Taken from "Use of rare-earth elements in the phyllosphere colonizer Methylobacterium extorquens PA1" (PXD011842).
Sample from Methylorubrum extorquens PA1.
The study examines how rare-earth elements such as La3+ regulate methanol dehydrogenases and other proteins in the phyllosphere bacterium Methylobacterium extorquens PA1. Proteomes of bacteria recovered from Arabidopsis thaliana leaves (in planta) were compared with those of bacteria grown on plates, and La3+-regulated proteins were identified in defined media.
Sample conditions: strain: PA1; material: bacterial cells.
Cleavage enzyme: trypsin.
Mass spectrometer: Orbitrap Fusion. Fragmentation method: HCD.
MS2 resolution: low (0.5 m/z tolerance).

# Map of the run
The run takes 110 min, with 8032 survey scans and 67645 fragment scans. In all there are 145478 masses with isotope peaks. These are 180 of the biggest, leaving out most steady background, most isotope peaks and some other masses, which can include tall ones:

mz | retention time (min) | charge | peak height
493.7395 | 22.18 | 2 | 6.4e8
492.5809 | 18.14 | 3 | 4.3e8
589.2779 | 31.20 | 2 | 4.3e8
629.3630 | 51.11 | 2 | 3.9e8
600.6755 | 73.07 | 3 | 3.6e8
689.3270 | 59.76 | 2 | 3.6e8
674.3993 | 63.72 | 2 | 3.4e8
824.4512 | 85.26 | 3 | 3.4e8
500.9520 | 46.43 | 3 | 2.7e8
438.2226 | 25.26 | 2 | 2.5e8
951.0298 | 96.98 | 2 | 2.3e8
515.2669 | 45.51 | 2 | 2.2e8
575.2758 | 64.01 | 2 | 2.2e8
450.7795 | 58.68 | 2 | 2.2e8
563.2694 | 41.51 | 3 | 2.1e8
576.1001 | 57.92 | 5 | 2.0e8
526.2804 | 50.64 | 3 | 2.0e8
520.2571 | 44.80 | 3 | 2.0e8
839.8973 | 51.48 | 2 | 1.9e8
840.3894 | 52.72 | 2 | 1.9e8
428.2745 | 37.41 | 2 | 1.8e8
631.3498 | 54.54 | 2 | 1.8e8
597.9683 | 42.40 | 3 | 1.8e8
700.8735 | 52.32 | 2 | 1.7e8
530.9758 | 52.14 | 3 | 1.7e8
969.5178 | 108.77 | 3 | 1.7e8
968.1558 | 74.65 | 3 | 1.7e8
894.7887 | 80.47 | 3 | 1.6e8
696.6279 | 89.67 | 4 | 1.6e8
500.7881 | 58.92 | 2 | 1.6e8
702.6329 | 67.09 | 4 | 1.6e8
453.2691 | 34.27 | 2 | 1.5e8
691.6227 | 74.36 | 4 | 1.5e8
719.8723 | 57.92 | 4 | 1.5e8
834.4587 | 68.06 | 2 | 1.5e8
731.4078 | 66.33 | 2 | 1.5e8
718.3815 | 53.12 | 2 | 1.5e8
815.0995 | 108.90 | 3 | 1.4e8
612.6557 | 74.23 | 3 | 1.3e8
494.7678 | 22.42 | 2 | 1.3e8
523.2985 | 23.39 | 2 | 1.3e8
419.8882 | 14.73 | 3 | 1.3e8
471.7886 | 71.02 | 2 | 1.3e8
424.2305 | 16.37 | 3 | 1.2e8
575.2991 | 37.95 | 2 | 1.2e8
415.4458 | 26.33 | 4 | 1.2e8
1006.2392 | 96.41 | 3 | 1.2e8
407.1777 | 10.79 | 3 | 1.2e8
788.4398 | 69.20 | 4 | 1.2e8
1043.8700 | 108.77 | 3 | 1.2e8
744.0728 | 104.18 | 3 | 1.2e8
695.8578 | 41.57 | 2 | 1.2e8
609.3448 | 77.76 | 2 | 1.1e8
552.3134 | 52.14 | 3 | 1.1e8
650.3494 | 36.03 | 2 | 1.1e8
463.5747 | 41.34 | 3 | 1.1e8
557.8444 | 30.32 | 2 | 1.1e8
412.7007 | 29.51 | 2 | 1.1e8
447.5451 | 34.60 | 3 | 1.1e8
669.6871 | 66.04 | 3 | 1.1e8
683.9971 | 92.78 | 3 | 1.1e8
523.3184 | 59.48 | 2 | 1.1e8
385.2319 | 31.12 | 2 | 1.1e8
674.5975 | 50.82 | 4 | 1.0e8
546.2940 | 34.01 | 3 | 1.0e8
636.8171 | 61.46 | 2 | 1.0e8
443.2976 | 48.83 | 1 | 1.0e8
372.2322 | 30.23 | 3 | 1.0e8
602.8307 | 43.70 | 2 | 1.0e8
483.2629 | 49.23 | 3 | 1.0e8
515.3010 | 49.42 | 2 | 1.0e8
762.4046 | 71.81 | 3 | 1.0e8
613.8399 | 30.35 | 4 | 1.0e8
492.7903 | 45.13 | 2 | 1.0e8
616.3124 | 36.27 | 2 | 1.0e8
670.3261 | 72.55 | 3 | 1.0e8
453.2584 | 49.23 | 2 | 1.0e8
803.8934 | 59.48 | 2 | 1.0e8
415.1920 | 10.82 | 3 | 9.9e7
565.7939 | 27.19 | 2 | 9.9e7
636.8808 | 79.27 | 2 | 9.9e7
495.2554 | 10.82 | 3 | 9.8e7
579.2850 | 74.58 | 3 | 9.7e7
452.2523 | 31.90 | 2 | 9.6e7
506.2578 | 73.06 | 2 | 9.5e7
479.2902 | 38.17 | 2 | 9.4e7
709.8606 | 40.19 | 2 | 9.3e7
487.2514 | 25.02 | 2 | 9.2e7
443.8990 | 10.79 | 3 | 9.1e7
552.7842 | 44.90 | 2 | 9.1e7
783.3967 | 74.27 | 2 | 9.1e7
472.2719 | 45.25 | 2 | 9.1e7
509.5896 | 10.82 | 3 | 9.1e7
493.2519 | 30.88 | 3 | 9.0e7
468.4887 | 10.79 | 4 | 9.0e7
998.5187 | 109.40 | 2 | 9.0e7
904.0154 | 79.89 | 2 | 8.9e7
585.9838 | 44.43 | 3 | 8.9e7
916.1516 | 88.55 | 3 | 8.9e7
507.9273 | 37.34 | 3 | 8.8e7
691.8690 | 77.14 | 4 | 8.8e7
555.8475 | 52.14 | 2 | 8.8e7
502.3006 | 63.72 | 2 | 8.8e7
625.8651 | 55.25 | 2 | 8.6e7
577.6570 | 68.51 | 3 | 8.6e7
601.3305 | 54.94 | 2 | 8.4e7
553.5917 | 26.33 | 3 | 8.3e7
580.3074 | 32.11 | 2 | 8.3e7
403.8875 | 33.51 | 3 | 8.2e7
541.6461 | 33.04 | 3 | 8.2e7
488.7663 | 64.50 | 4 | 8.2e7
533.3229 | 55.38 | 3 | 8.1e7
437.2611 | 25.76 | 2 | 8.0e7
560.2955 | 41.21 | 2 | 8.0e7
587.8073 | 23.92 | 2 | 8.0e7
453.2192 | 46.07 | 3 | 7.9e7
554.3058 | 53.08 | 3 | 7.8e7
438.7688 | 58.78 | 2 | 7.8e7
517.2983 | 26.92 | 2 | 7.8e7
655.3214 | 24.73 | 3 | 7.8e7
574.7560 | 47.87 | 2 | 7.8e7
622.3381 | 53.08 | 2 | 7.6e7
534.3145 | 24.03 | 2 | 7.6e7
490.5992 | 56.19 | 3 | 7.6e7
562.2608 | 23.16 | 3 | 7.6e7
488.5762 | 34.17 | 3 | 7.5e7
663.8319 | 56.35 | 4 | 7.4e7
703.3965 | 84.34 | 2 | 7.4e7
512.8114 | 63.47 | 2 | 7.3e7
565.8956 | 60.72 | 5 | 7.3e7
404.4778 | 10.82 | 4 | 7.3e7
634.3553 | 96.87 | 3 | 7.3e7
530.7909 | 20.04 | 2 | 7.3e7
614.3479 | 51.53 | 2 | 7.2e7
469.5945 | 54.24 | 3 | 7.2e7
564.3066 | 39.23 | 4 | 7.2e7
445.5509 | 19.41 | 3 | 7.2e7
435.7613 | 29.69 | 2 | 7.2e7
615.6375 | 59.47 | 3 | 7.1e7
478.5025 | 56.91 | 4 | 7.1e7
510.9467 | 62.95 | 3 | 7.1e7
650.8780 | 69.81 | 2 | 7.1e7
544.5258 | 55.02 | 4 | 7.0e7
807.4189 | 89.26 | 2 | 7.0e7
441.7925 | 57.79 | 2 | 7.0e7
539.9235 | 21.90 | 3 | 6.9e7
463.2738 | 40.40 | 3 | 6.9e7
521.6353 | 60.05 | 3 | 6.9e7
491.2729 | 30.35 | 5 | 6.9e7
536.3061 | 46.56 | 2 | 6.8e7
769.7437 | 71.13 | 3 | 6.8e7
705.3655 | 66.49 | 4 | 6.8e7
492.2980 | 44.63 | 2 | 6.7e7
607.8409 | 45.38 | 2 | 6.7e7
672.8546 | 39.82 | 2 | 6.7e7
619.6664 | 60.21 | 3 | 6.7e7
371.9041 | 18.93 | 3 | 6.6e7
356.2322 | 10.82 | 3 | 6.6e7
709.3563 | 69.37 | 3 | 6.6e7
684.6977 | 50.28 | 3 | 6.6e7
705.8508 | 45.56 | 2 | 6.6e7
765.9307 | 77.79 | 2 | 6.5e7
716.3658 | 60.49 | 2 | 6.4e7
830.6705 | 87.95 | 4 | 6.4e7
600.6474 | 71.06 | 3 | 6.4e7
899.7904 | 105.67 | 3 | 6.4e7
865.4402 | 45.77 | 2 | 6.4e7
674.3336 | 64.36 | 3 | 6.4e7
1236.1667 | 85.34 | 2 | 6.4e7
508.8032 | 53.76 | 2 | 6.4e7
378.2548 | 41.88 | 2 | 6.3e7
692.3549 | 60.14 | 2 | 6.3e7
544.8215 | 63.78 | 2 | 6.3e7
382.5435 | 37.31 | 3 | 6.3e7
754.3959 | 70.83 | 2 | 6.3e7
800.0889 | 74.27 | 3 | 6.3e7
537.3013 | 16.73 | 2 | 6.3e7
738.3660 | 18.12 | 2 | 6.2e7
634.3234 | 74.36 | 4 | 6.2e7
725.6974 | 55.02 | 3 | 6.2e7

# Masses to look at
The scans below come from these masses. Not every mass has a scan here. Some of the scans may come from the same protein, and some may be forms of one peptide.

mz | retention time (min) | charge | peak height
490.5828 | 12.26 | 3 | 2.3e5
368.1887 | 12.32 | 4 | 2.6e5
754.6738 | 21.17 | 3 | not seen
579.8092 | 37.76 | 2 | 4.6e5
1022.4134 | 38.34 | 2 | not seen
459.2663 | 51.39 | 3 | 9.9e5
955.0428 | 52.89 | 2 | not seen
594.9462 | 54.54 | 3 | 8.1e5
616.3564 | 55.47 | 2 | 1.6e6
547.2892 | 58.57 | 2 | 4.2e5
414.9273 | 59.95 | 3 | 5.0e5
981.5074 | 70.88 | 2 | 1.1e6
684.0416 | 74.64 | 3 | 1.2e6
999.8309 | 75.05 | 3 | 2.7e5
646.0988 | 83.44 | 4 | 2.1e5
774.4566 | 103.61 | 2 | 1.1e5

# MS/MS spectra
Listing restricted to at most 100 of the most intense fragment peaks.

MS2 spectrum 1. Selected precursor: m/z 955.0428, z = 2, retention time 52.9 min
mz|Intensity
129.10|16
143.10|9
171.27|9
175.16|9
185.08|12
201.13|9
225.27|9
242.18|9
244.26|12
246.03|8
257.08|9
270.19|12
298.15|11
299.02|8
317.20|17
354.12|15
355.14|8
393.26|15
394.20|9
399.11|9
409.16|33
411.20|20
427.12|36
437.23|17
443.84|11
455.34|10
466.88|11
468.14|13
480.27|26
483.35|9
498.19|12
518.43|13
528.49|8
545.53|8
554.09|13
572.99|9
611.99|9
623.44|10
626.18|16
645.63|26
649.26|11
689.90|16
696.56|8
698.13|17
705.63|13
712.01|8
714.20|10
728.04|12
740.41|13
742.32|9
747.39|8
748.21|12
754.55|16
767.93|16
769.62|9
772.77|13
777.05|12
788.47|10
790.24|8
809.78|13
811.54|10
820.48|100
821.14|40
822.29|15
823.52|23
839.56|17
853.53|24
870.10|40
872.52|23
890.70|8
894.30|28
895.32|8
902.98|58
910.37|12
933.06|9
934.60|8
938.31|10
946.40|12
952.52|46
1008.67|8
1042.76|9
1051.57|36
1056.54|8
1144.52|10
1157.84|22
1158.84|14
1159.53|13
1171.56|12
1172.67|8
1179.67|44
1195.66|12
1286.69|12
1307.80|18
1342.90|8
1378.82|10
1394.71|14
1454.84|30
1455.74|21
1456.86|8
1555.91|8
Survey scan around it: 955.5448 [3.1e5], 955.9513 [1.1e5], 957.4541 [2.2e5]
What each peak is: 129.10 [y(1)-H2O] | 143.10 [a(2)] | 171.27 [b(2)] | 242.18 [a(3)] | 246.03 [y(2)] | 270.19 [b(3)] | 317.20 [y(3)] | 712.01 [b(16)++] | 747.39 [b(17)++] | 820.48 [y(18)++] | 839.56 [a(9)] | 870.10 [y(19)++] | 872.52 [y(10)] | 938.31 [b(10)] | 1042.76 [y(12)] | 1157.84 [y(13)] | 1158.84 [y(13) isotope] | 1195.66 [b(13)] | 1342.90 [y(15)]
Sequence: VAVPAEGKDAVSAGGLAVAVK - near certain
Protein: Trehalose-6-phosphate synthase (otsA, A0A1S1P7S5, Methylorubrum extorquens)

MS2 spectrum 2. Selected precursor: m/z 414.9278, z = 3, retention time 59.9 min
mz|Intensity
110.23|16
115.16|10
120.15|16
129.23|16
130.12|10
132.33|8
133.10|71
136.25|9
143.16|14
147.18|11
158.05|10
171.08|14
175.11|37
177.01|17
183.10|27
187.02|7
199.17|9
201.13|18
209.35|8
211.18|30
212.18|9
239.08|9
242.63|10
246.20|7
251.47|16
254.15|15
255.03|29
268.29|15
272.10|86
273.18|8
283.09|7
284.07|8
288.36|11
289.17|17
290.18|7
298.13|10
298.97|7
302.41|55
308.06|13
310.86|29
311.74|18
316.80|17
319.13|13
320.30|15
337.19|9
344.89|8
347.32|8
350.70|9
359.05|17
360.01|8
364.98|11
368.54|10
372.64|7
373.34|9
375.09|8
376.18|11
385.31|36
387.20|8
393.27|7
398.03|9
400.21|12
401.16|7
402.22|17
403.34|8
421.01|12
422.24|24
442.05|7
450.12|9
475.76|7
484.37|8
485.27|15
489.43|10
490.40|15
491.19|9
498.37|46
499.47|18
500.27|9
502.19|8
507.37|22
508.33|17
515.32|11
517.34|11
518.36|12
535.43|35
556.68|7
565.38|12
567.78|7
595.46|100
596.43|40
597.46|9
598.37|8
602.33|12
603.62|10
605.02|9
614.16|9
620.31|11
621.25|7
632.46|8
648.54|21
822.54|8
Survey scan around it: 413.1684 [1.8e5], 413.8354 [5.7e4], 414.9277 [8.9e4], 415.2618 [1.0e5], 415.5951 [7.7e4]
What each peak is: 110.23 [imm. H] | 171.08 [b(2)] | 175.11 [y(1)] | 268.29 [b(5)++] | 272.10 [y(2)] | 284.07 [b(3)] | 373.34 [b(7)++] | 385.31 [y(3)] | 393.27 [a(4)] | 498.37 [y(4)] | 499.47 [y(4) isotope] | 565.38 [y(10)++] | 595.46 [y(5)] | 596.43 [y(5) isotope] | 648.54 [b(6)] | 822.54 [y(7)]
Sequence: LGLHNIPLIPR - near certain
Protein: Putative ubiquinone biosynthesis protein (TK0001_4667, A0A2N9AVB1, Methylorubrum extorquens)

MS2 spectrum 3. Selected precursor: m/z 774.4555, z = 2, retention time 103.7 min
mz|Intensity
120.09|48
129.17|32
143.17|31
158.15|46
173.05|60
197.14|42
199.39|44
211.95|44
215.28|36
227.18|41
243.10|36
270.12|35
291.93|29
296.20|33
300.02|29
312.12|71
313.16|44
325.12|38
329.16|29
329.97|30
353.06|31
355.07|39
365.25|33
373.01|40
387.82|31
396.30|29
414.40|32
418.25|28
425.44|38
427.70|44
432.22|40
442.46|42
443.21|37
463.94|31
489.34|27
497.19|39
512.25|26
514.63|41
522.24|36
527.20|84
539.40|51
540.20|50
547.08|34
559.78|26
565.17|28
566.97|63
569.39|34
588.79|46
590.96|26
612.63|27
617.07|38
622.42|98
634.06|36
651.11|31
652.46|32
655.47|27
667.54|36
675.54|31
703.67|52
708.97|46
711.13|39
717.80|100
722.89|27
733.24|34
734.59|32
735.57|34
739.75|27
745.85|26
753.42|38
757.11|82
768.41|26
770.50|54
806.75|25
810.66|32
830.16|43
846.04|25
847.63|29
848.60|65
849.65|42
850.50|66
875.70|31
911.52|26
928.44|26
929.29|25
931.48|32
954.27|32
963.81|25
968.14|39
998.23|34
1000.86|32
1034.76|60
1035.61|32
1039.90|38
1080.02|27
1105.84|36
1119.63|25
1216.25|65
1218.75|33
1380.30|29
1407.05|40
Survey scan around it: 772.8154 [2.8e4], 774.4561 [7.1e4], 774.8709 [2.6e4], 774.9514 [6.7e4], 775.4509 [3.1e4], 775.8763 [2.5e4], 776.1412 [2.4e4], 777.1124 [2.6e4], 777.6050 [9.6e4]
What each peak is: 120.09 [imm. F] | 129.17 [y(1)-H2O] | 173.05 [a(2)] | 329.97 [b(3)] | 418.25 [y(4)] | 565.17 [y(5)] | 622.42 [y(6)] | 735.57 [y(7)] | 848.60 [y(8)] | 849.65 [y(8) isotope] | 1034.76 [y(10)] | 1035.61 [y(10) isotope] | 1105.84 [y(11)] | 1218.75 [y(12)]
Sequence: LSEIASVLIGFGLTK - near certain
Protein: Putative ubiquinone biosynthesis protein (TK0001_4667, A0A2N9AVB1, Methylorubrum extorquens)

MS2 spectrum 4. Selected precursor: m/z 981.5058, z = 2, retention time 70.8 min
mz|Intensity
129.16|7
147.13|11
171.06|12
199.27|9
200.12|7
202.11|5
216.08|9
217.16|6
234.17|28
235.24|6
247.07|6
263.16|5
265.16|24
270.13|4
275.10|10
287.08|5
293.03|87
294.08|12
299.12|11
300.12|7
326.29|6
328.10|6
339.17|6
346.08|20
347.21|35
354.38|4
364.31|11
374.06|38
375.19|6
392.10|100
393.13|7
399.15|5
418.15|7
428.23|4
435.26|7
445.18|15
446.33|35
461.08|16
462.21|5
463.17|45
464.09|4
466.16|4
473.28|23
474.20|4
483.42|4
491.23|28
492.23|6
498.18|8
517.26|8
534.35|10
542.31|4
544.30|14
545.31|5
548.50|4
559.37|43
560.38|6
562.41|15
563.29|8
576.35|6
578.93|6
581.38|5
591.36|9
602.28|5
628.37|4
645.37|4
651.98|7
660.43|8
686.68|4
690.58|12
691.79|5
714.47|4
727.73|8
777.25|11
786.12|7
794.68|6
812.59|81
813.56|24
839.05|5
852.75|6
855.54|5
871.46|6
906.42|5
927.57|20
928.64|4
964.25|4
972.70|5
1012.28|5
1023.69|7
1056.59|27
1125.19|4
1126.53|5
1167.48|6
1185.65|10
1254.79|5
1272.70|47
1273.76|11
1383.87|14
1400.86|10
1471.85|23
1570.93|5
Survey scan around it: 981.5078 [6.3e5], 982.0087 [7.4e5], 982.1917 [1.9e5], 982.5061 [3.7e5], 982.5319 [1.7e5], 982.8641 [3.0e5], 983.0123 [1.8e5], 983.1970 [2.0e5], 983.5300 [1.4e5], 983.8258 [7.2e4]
What each peak is: 129.16 [y(1)-H2O] | 147.13 [y(1)] | 216.08 [y(2)-H2O] | 234.17 [y(2)] | 265.16 [a(2)] | 275.10 [b(2)-H2O] | 293.03 [b(2)] | 347.21 [y(3)] | 364.31 [a(3)] | 374.06 [b(3)-H2O] | 392.10 [b(3)] | 393.13 [b(3) isotope] | 428.23 [y(4)-H2O] | 446.33 [y(4)] | 473.28 [b(4)-H2O] | 491.23 [b(4)] | 492.23 [b(4) isotope] | 534.35 [a(5)] | 542.31 [y(5)-NH3] | 544.30 [b(5)-H2O] | 559.37 [y(5)] | 560.38 [y(5) isotope] | 562.41 [b(5)] | 777.25 [b(7)] | 786.12 [y(15)++] | 812.59 [y(8)] | 813.56 [y(8) isotope] | 906.42 [b(8)] | 927.57 [y(9)] | 928.64 [y(9) isotope] | 972.70 [parent-H2O++] | 1056.59 [y(10)] | 1185.65 [y(11)] | 1272.70 [y(12)] | 1273.76 [y(12) isotope] | 1400.86 [y(13)] | 1471.85 [y(14)] | 1570.93 [y(15)]
Sequence: EYVVAQSEEDPGVLVLSK - near certain
Protein: Trehalose-6-phosphate synthase (otsA, A0A1S1P7S5, Methylorubrum extorquens)

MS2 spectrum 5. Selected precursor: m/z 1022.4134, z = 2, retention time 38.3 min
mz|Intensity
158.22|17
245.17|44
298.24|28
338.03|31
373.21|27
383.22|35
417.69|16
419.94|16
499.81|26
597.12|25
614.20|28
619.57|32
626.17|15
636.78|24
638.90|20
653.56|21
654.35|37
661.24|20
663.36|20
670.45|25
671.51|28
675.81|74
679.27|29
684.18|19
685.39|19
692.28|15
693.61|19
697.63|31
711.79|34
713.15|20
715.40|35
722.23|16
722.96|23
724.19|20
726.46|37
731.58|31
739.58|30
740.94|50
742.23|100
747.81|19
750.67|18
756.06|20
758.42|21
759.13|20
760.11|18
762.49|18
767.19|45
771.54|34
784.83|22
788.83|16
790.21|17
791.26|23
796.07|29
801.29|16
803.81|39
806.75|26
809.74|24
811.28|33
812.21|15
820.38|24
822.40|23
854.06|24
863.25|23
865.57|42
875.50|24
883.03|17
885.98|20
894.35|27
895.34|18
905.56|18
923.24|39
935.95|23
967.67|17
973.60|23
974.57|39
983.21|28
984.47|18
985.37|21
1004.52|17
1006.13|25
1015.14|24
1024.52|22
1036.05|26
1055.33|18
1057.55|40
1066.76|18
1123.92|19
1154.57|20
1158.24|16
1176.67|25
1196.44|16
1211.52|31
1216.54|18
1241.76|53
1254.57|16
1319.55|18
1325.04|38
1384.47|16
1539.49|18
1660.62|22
What each peak is: no assignments
Sequence: unknown

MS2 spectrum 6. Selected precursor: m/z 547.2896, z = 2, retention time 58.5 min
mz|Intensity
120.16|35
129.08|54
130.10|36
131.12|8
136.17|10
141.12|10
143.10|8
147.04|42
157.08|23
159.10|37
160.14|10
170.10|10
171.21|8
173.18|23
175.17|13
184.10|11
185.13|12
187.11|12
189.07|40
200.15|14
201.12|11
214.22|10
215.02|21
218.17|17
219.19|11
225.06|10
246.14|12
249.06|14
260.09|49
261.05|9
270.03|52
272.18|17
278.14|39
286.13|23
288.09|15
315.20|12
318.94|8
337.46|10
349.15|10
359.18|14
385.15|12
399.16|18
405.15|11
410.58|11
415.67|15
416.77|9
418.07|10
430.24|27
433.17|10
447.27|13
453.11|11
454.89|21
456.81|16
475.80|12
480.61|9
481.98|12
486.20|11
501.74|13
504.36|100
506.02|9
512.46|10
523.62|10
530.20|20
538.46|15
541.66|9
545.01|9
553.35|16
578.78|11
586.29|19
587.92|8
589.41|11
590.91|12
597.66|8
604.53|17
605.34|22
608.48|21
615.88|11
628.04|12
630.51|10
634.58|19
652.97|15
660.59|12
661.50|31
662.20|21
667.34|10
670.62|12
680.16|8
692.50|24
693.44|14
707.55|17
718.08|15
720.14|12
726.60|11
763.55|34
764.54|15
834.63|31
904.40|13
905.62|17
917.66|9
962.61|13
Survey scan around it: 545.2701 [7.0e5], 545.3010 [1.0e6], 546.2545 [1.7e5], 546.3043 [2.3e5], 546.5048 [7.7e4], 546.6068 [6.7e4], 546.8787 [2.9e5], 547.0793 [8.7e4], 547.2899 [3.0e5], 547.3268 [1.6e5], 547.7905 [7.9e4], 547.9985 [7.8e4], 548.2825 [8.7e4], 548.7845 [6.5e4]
What each peak is: 120.16 [imm. F] | 129.08 [y(1)-H2O] | 147.04 [y(1)] | 189.07 [b(2)] | 246.14 [y(2)] | 260.09 [b(3)] | 430.24 [y(4)] | 538.46 [parent-H2O++] | 692.50 [y(6)] | 693.44 [y(6) isotope] | 763.55 [y(7)] | 764.54 [y(7) isotope] | 834.63 [y(8)] | 905.62 [y(9)] | 962.61 [y(10)]
Sequence: MGAAAFDIAVK - near certain
Protein: Phosphate starvation-inducible protein PhoH (BK022_14655, A0A1S1P466, Methylorubrum extorquens)

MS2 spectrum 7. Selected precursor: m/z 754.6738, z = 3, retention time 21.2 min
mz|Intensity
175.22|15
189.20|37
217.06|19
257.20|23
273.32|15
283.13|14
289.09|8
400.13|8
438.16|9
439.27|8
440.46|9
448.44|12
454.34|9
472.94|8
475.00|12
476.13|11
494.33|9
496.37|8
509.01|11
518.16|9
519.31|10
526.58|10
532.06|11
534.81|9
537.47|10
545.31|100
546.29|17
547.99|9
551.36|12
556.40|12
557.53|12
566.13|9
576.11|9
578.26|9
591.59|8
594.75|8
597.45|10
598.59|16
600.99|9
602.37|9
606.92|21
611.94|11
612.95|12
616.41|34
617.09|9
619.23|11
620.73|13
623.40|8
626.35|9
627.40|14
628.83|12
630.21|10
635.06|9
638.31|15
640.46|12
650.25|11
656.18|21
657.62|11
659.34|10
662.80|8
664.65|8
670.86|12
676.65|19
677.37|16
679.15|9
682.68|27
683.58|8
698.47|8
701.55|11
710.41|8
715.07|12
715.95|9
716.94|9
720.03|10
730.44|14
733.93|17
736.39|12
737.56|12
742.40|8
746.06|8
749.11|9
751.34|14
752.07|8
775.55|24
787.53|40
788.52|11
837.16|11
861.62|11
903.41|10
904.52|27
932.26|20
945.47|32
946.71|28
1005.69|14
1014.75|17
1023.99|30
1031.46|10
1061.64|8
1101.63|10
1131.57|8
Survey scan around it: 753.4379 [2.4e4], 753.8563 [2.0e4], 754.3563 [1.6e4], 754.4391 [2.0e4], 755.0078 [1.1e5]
What each peak is: 175.22 [y(1)] | 189.20 [a(2)] | 217.06 [b(2)] | 494.33 [b(11)++] | 545.31 [y(5)] | 546.29 [y(5) isotope] | 556.40 [b(6)] | 594.75 [b(14)++] | 616.41 [y(6)] | 638.31 [y(14)++ or b(7)-NH3] | 659.34 [b(15)++] | 710.41 [y(16)++] | 730.44 [y(7)] | 787.53 [y(8)] | 788.52 [y(8) isotope] | 945.47 [y(10)] | 1131.57 [y(12) or b(13)]
Sequence: SEPGKGVGMGSGSGEGTGNAPSGER - near certain
Protein: Uncharacterized protein (KEC54_08430, A0AAX3WNC4, Methylorubrum extorquens)

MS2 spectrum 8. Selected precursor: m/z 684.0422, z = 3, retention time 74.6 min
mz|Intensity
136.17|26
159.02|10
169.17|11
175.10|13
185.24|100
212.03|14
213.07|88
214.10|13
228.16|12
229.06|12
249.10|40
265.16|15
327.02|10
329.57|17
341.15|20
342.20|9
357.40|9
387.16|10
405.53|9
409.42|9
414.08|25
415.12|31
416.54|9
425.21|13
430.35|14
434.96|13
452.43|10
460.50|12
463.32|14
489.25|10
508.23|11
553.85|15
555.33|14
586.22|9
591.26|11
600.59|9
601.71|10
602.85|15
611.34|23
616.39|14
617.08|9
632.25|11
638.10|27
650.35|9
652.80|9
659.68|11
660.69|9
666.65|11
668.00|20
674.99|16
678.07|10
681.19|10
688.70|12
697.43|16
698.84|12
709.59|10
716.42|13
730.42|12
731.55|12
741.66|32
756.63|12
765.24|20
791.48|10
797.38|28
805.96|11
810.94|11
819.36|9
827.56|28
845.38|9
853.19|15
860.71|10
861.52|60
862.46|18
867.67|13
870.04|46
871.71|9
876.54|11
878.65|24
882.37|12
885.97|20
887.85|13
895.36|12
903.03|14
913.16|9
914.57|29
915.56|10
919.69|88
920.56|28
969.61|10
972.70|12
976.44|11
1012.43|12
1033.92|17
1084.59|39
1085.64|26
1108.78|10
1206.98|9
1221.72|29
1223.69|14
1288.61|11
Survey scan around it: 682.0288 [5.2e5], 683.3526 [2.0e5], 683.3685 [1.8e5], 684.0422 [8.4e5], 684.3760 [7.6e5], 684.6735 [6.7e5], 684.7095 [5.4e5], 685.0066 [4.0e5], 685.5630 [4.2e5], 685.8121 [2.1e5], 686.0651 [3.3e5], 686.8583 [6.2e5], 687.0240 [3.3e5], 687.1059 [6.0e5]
What each peak is: 175.10 [y(1)] | 185.24 [a(2)] | 213.07 [b(2)] | 430.35 [y(4)] | 611.34 [y(12)++] | 616.39 [y(6)] | 668.00 [y(13)++] | 716.42 [b(6)] | 730.42 [y(7)] | 741.66 [y(14)++] | 805.96 [y(15)++] | 810.94 [b(15)++] | 827.56 [y(8)] | 870.04 [y(16)++] | 914.57 [y(9)] | 915.56 [y(9) isotope] | 919.69 [y(17)++] | 1084.59 [y(11)] | 1085.64 [y(11) isotope] | 1221.72 [y(12)] | 1223.69 [b(11)]
Sequence: VLVQEFIHGISPNDAAALR - near certain
Protein: Putative ubiquinone biosynthesis protein (TK0001_4667, A0A2N9AVB1, Methylorubrum extorquens)

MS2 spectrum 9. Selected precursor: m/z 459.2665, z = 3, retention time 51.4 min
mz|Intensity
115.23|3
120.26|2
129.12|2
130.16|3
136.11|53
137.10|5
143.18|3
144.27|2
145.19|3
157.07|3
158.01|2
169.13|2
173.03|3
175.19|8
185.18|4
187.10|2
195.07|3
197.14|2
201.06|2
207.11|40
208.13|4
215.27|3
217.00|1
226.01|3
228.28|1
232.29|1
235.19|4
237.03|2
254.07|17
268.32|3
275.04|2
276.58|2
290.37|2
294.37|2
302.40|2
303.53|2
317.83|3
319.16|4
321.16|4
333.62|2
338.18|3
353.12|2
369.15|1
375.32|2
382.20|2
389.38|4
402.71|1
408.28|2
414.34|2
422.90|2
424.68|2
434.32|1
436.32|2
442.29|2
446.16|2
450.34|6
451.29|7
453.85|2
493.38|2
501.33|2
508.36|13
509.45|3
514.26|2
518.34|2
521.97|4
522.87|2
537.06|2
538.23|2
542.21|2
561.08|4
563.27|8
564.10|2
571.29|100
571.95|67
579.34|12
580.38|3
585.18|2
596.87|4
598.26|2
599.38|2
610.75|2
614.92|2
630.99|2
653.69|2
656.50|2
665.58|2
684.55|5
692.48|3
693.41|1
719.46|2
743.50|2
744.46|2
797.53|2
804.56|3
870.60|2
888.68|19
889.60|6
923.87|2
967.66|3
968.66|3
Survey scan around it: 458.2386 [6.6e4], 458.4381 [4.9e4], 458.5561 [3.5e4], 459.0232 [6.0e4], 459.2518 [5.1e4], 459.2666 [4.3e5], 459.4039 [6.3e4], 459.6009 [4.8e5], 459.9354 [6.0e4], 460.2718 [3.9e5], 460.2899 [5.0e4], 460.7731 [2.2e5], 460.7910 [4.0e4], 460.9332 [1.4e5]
What each peak is: 136.11 [imm. Y] | 175.19 [y(1)] | 207.11 [a(2)] | 235.19 [b(2)] | 451.29 [y(3)] | 508.36 [y(4)] | 509.45 [y(4) isotope] | 563.27 [y(10)-NH3++] | 571.29 [y(10)++] | 579.34 [y(5)] | 580.38 [y(5) isotope] | 684.55 [b(6)] | 692.48 [y(6)] | 693.41 [y(6) isotope] | 888.68 [y(8)] | 889.60 [y(8) isotope]
Sequence: AYPRPVLAGLYR - near certain
Protein: Trehalose-6-phosphate synthase (otsA, A0A1S1P7S5, Methylorubrum extorquens)

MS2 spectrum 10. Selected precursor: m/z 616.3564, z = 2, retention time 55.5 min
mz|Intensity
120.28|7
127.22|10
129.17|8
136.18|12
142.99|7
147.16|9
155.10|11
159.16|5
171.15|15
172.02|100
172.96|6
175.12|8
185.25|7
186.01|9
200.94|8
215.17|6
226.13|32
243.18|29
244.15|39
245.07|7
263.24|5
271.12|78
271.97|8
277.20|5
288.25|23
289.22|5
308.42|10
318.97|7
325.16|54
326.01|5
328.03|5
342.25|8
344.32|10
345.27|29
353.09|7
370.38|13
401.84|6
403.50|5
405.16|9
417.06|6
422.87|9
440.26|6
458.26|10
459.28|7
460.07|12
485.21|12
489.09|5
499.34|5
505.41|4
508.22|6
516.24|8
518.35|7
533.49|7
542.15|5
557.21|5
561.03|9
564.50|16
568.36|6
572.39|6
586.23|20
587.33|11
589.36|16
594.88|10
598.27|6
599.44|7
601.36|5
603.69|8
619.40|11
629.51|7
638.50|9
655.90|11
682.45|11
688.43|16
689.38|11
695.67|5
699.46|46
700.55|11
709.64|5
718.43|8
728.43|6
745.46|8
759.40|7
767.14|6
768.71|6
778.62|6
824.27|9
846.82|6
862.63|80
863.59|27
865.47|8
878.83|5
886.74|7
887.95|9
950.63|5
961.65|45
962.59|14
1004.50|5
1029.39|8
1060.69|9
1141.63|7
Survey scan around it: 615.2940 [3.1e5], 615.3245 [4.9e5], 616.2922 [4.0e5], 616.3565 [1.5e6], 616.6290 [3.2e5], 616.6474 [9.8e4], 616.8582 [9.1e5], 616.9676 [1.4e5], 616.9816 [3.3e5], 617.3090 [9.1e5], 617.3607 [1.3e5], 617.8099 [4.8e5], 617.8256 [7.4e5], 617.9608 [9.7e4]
What each peak is: 129.17 [y(1)-H2O] | 136.18 [imm. Y] | 147.16 [y(1)] | 155.10 [b(2)-NH3] | 172.02 [b(2)] | 226.13 [y(2)-H2O] | 243.18 [a(3)] | 244.15 [y(2)] | 271.12 [b(3)] | 342.25 [a(4)] | 345.27 [y(3)] | 353.09 [b(4)-NH3] | 370.38 [b(4)] | 440.26 [y(4)-H2O] | 458.26 [y(4)] | 516.24 [b(5)-NH3] | 568.36 [y(5)-H2O] | 586.23 [y(5)] | 682.45 [y(6)-NH3] | 699.46 [y(6)] | 700.55 [y(6) isotope] | 862.63 [y(7)] | 863.59 [y(7) isotope] | 961.65 [y(8)] | 962.59 [y(8) isotope] | 1060.69 [y(9)]
Sequence: GNVVYIQITPK - near certain
Protein: Trehalose-6-phosphate synthase (otsA, A0A1S1P7S5, Methylorubrum extorquens)

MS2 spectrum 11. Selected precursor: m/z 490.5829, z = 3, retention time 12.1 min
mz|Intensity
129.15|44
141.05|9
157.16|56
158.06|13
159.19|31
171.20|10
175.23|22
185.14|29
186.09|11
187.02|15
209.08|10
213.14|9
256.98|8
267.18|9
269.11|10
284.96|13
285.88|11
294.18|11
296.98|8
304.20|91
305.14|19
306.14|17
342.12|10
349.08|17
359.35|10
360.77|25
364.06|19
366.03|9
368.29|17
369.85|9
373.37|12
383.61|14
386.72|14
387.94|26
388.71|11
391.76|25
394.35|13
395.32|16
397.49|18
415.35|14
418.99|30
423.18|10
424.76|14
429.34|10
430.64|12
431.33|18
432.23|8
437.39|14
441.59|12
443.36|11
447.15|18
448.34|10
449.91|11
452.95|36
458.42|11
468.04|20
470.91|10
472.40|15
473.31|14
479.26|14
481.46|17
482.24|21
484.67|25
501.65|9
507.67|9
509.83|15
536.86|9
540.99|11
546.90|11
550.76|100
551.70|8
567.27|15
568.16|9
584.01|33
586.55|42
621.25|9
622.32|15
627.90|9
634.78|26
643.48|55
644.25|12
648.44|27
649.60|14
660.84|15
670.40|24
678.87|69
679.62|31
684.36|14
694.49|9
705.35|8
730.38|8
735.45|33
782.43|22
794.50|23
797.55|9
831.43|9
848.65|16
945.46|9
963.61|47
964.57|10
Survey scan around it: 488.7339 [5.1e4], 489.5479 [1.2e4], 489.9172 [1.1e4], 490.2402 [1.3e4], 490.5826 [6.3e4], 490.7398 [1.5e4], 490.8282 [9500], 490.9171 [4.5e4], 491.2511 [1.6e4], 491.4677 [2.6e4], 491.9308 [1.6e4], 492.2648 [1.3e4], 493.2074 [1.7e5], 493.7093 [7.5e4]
What each peak is: 157.16 [a(2) or y(1)-H2O] | 175.23 [y(1)] | 185.14 [b(2)] | 304.20 [y(2)] | 368.29 [y(6)++ or b(7)++] | 424.76 [y(7)++] | 452.95 [y(12)+++] | 550.76 [y(9)++] | 584.01 [b(11)++] | 586.55 [y(10)++] | 622.32 [b(6)] | 643.48 [y(11)++] | 648.44 [y(5)] | 649.60 [y(5) isotope] | 678.87 [y(12)++] | 735.45 [y(6) or b(7)] | 963.61 [y(8)] | 964.57 [y(8) isotope]
Sequence: LANAHDLSTKDER - near certain
Protein: Uncharacterized protein (KEC54_20470, A0AAX3WEA9, Methylorubrum extorquens)

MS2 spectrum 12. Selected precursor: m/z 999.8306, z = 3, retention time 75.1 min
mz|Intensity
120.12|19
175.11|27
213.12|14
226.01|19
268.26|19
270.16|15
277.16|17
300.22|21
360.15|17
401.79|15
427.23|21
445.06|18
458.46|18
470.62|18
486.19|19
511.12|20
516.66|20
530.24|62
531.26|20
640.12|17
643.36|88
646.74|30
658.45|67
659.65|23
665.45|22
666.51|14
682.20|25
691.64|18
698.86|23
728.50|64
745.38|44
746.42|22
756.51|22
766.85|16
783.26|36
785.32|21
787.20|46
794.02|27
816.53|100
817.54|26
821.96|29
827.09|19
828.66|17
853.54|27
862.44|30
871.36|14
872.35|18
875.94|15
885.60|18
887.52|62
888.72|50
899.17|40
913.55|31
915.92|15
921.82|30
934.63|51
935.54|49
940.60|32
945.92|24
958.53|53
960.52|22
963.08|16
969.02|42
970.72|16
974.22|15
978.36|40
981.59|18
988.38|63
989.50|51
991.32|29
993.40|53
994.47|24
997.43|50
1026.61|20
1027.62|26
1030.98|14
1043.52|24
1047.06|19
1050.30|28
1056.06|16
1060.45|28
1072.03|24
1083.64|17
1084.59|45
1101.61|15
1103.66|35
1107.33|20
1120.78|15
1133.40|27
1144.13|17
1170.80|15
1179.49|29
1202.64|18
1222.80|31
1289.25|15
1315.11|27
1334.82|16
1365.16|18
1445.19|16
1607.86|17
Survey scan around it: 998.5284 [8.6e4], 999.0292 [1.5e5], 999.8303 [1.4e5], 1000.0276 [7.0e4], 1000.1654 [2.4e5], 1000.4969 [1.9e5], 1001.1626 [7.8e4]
What each peak is: 120.12 [imm. F] | 175.11 [y(1)] | 427.23 [b(4)-H2O] | 658.45 [y(6)] | 659.65 [y(6) isotope] | 728.50 [b(7)] | 745.38 [y(7)] | 746.42 [y(7) isotope] | 785.32 [b(8)] | 816.53 [y(8)] | 817.54 [y(8) isotope] | 887.52 [y(9)] | 913.55 [b(9)] | 988.38 [y(10)] | 1026.61 [b(10)] | 1043.52 [y(20)++] | 1047.06 [b(20)-H2O++] | 1056.06 [b(20)++] | 1083.64 [b(11) or y(11)-H2O] | 1101.61 [y(11)] | 1107.33 [y(21)++] | 1170.80 [b(23)++] | 1202.64 [y(12)] | 1607.86 [y(15)]
Sequence: GAC[Carbamidomethyl]RAPDGQIGPPLFEETITAASPSEAVR - near certain
Protein: Uncharacterized protein (KEC54_20470, A0AAX3WEA9, Methylorubrum extorquens)

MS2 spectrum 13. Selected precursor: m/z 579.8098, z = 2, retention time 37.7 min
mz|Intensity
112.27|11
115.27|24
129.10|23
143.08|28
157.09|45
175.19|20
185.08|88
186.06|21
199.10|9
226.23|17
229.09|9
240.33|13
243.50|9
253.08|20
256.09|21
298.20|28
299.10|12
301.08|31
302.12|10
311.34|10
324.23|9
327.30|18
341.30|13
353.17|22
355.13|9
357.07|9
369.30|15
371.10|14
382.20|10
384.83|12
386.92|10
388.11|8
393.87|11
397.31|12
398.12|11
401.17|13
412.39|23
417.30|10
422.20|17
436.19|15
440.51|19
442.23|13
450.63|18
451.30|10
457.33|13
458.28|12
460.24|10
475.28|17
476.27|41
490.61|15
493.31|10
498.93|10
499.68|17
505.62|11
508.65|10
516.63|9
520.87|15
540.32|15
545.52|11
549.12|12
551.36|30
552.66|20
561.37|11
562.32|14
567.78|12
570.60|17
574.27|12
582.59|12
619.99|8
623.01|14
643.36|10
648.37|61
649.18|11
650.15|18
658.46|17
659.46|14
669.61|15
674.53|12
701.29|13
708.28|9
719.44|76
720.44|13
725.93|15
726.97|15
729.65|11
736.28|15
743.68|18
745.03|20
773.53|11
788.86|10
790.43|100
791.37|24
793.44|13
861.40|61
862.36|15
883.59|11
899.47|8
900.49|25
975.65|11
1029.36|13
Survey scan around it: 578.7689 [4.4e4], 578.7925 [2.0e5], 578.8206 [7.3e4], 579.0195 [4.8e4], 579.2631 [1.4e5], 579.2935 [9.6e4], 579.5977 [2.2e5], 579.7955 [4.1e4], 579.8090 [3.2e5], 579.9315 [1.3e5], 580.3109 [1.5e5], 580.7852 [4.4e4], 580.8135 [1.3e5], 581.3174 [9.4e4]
What each peak is: 157.09 [a(2)] | 175.19 [y(1)] | 185.08 [b(2)] | 298.20 [b(3)] | 341.30 [a(4)] | 369.30 [b(4)] | 412.39 [a(5)] | 440.51 [b(5)] | 476.27 [y(4)] | 493.31 [b(6)-H2O] | 648.37 [y(6)] | 649.18 [y(6) isotope] | 719.44 [y(7)] | 720.44 [y(7) isotope] | 790.43 [y(8)] | 791.37 [y(8) isotope] | 861.40 [y(9)] | 862.36 [y(9) isotope]
Sequence: ALLAAAGDATER - near certain
Protein: Uncharacterized protein (KEC54_08430, A0AAX3WNC4, Methylorubrum extorquens)

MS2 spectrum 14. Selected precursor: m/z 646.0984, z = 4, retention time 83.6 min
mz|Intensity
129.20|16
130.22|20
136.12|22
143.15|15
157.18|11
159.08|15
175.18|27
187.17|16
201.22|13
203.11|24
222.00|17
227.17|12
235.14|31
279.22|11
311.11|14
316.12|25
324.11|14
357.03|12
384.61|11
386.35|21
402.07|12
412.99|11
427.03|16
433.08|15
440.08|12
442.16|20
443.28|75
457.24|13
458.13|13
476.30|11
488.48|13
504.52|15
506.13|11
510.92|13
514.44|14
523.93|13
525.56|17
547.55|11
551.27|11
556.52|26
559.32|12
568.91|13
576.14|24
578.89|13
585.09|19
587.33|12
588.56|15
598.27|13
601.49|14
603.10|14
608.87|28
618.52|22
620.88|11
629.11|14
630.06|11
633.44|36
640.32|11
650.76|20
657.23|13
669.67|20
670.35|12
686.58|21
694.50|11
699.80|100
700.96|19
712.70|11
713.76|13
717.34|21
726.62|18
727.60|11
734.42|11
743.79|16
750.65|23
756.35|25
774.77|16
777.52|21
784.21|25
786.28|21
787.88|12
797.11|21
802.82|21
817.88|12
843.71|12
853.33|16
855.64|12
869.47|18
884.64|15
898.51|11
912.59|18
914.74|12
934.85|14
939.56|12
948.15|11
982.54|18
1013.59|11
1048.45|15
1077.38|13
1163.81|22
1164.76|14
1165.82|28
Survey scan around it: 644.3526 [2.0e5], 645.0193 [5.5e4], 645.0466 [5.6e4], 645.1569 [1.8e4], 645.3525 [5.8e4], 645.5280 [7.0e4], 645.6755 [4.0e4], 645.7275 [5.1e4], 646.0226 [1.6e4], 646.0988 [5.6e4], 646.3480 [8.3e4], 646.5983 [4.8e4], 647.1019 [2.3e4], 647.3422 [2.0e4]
What each peak is: 157.18 [y(1)-H2O] | 175.18 [y(1)] | 203.11 [b(2)] | 443.28 [y(4)] | 699.80 [y(13)++] | 1013.59 [b(19)++] | 1077.38 [y(20)++] | 1163.81 [y(11)] | 1164.76 [y(11) isotope]
Sequence: MALIEGVFHADPHPGNLLILPGNR - near certain
Protein: Putative ubiquinone biosynthesis protein (TK0001_4667, A0A2N9AVB1, Methylorubrum extorquens)

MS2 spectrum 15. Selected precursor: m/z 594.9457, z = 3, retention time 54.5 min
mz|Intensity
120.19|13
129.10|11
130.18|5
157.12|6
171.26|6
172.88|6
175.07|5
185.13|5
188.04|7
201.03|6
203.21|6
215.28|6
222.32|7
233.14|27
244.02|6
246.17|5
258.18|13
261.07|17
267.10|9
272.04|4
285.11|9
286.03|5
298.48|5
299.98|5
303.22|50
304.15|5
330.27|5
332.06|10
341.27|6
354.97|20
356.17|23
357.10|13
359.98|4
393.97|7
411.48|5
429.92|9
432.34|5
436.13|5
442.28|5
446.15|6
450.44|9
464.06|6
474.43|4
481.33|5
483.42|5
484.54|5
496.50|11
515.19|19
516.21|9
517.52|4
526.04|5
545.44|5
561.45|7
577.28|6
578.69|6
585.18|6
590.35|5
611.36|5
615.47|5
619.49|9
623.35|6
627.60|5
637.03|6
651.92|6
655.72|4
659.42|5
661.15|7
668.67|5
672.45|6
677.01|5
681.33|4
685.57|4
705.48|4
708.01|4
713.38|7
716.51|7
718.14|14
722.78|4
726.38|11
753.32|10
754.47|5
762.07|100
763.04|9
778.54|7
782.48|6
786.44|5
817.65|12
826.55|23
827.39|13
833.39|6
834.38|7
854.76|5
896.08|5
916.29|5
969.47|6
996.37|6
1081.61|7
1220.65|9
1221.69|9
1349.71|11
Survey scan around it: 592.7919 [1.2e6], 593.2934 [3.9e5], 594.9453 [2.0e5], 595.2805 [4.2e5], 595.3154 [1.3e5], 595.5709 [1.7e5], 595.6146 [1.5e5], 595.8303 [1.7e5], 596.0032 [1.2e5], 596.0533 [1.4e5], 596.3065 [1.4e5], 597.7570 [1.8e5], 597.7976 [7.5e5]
What each peak is: 120.19 [imm. F] | 157.12 [y(1)-H2O] | 175.07 [y(1)] | 233.14 [a(2)] | 258.18 [y(4)++] | 261.07 [b(2)] | 285.11 [y(2)-H2O] | 303.22 [y(2)] | 332.06 [b(3)] | 515.19 [y(4)] | 516.21 [y(4) isotope] | 619.49 [y(10)++] | 677.01 [y(11)++] | 726.38 [y(12)++] | 753.32 [y(13)-NH3++ or y(13)-H2O++] | 762.07 [y(13)++] | 817.65 [y(14)-H2O++] | 826.55 [y(14)++] | 996.37 [b(8)] | 1081.61 [y(9)] | 1220.65 [y(10)-NH3]
Sequence: MEAVDRFFASNPDQR - near certain
Protein: Trehalose-6-phosphate synthase (otsA, A0A1S1P7S5, Methylorubrum extorquens)

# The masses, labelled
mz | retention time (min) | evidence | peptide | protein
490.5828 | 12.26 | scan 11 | LANAHDLSTKDER | Uncharacterized protein (A0AAX3WEA9)
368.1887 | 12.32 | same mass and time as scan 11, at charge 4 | LANAHDLSTKDER | Uncharacterized protein (A0AAX3WEA9)
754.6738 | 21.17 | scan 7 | SEPGKGVGMGSGSGEGTGNAPSGER | Uncharacterized protein (A0AAX3WNC4)
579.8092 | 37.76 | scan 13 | ALLAAAGDATER | Uncharacterized protein (A0AAX3WNC4)
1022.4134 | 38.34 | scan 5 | no label | -
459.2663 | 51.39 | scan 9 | AYPRPVLAGLYR | otsA
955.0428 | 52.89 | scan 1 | VAVPAEGKDAVSAGGLAVAVK | otsA
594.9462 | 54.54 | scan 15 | MEAVDRFFASNPDQR | otsA
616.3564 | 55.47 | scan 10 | GNVVYIQITPK | otsA
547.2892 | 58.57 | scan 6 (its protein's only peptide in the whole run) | MGAAAFDIAVK | Phosphate starvation-inducible protein PhoH (A0A1S1P466) (rests on one peptide)
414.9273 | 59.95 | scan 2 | LGLHNIPLIPR | Putative ubiquinone biosynthesis protein (A0A2N9AVB1)
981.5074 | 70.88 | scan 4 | EYVVAQSEEDPGVLVLSK | otsA
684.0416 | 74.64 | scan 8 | VLVQEFIHGISPNDAAALR | Putative ubiquinone biosynthesis protein (A0A2N9AVB1)
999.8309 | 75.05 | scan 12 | GAC[Carbamidomethyl]RAPDGQIGPPLFEETITAASPSEAVR | Uncharacterized protein (A0AAX3WEA9)
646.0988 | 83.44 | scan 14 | MALIEGVFHADPHPGNLLILPGNR | Putative ubiquinone biosynthesis protein (A0A2N9AVB1)
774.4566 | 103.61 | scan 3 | LSEIASVLIGFGLTK | Putative ubiquinone biosynthesis protein (A0A2N9AVB1)

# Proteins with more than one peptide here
- Scans 1, 4, 9, 10 and 15: 5 peptides of Trehalose-6-phosphate synthase (otsA, A0A1S1P7S5, Methylorubrum extorquens). These scans cover residues 11-31, 278-303, 343-354 and 374-391 of its 474 residues.
- Scans 2, 3, 8 and 14: 4 peptides of Putative ubiquinone biosynthesis protein (TK0001_4667, A0A2N9AVB1, Methylorubrum extorquens). These scans cover residues 28-42, 47-57, 254-272 and 292-315 of its 556 residues.
- Scans 7 and 13: 2 peptides of Uncharacterized protein (KEC54_08430, A0AAX3WNC4, Methylorubrum extorquens). These scans cover residues 2-26 and 70-81 of its 93 residues.
- Scans 11 and 12: 2 peptides of Uncharacterized protein (KEC54_20470, A0AAX3WEA9, Methylorubrum extorquens). These scans cover residues 8-49 of its 72 residues.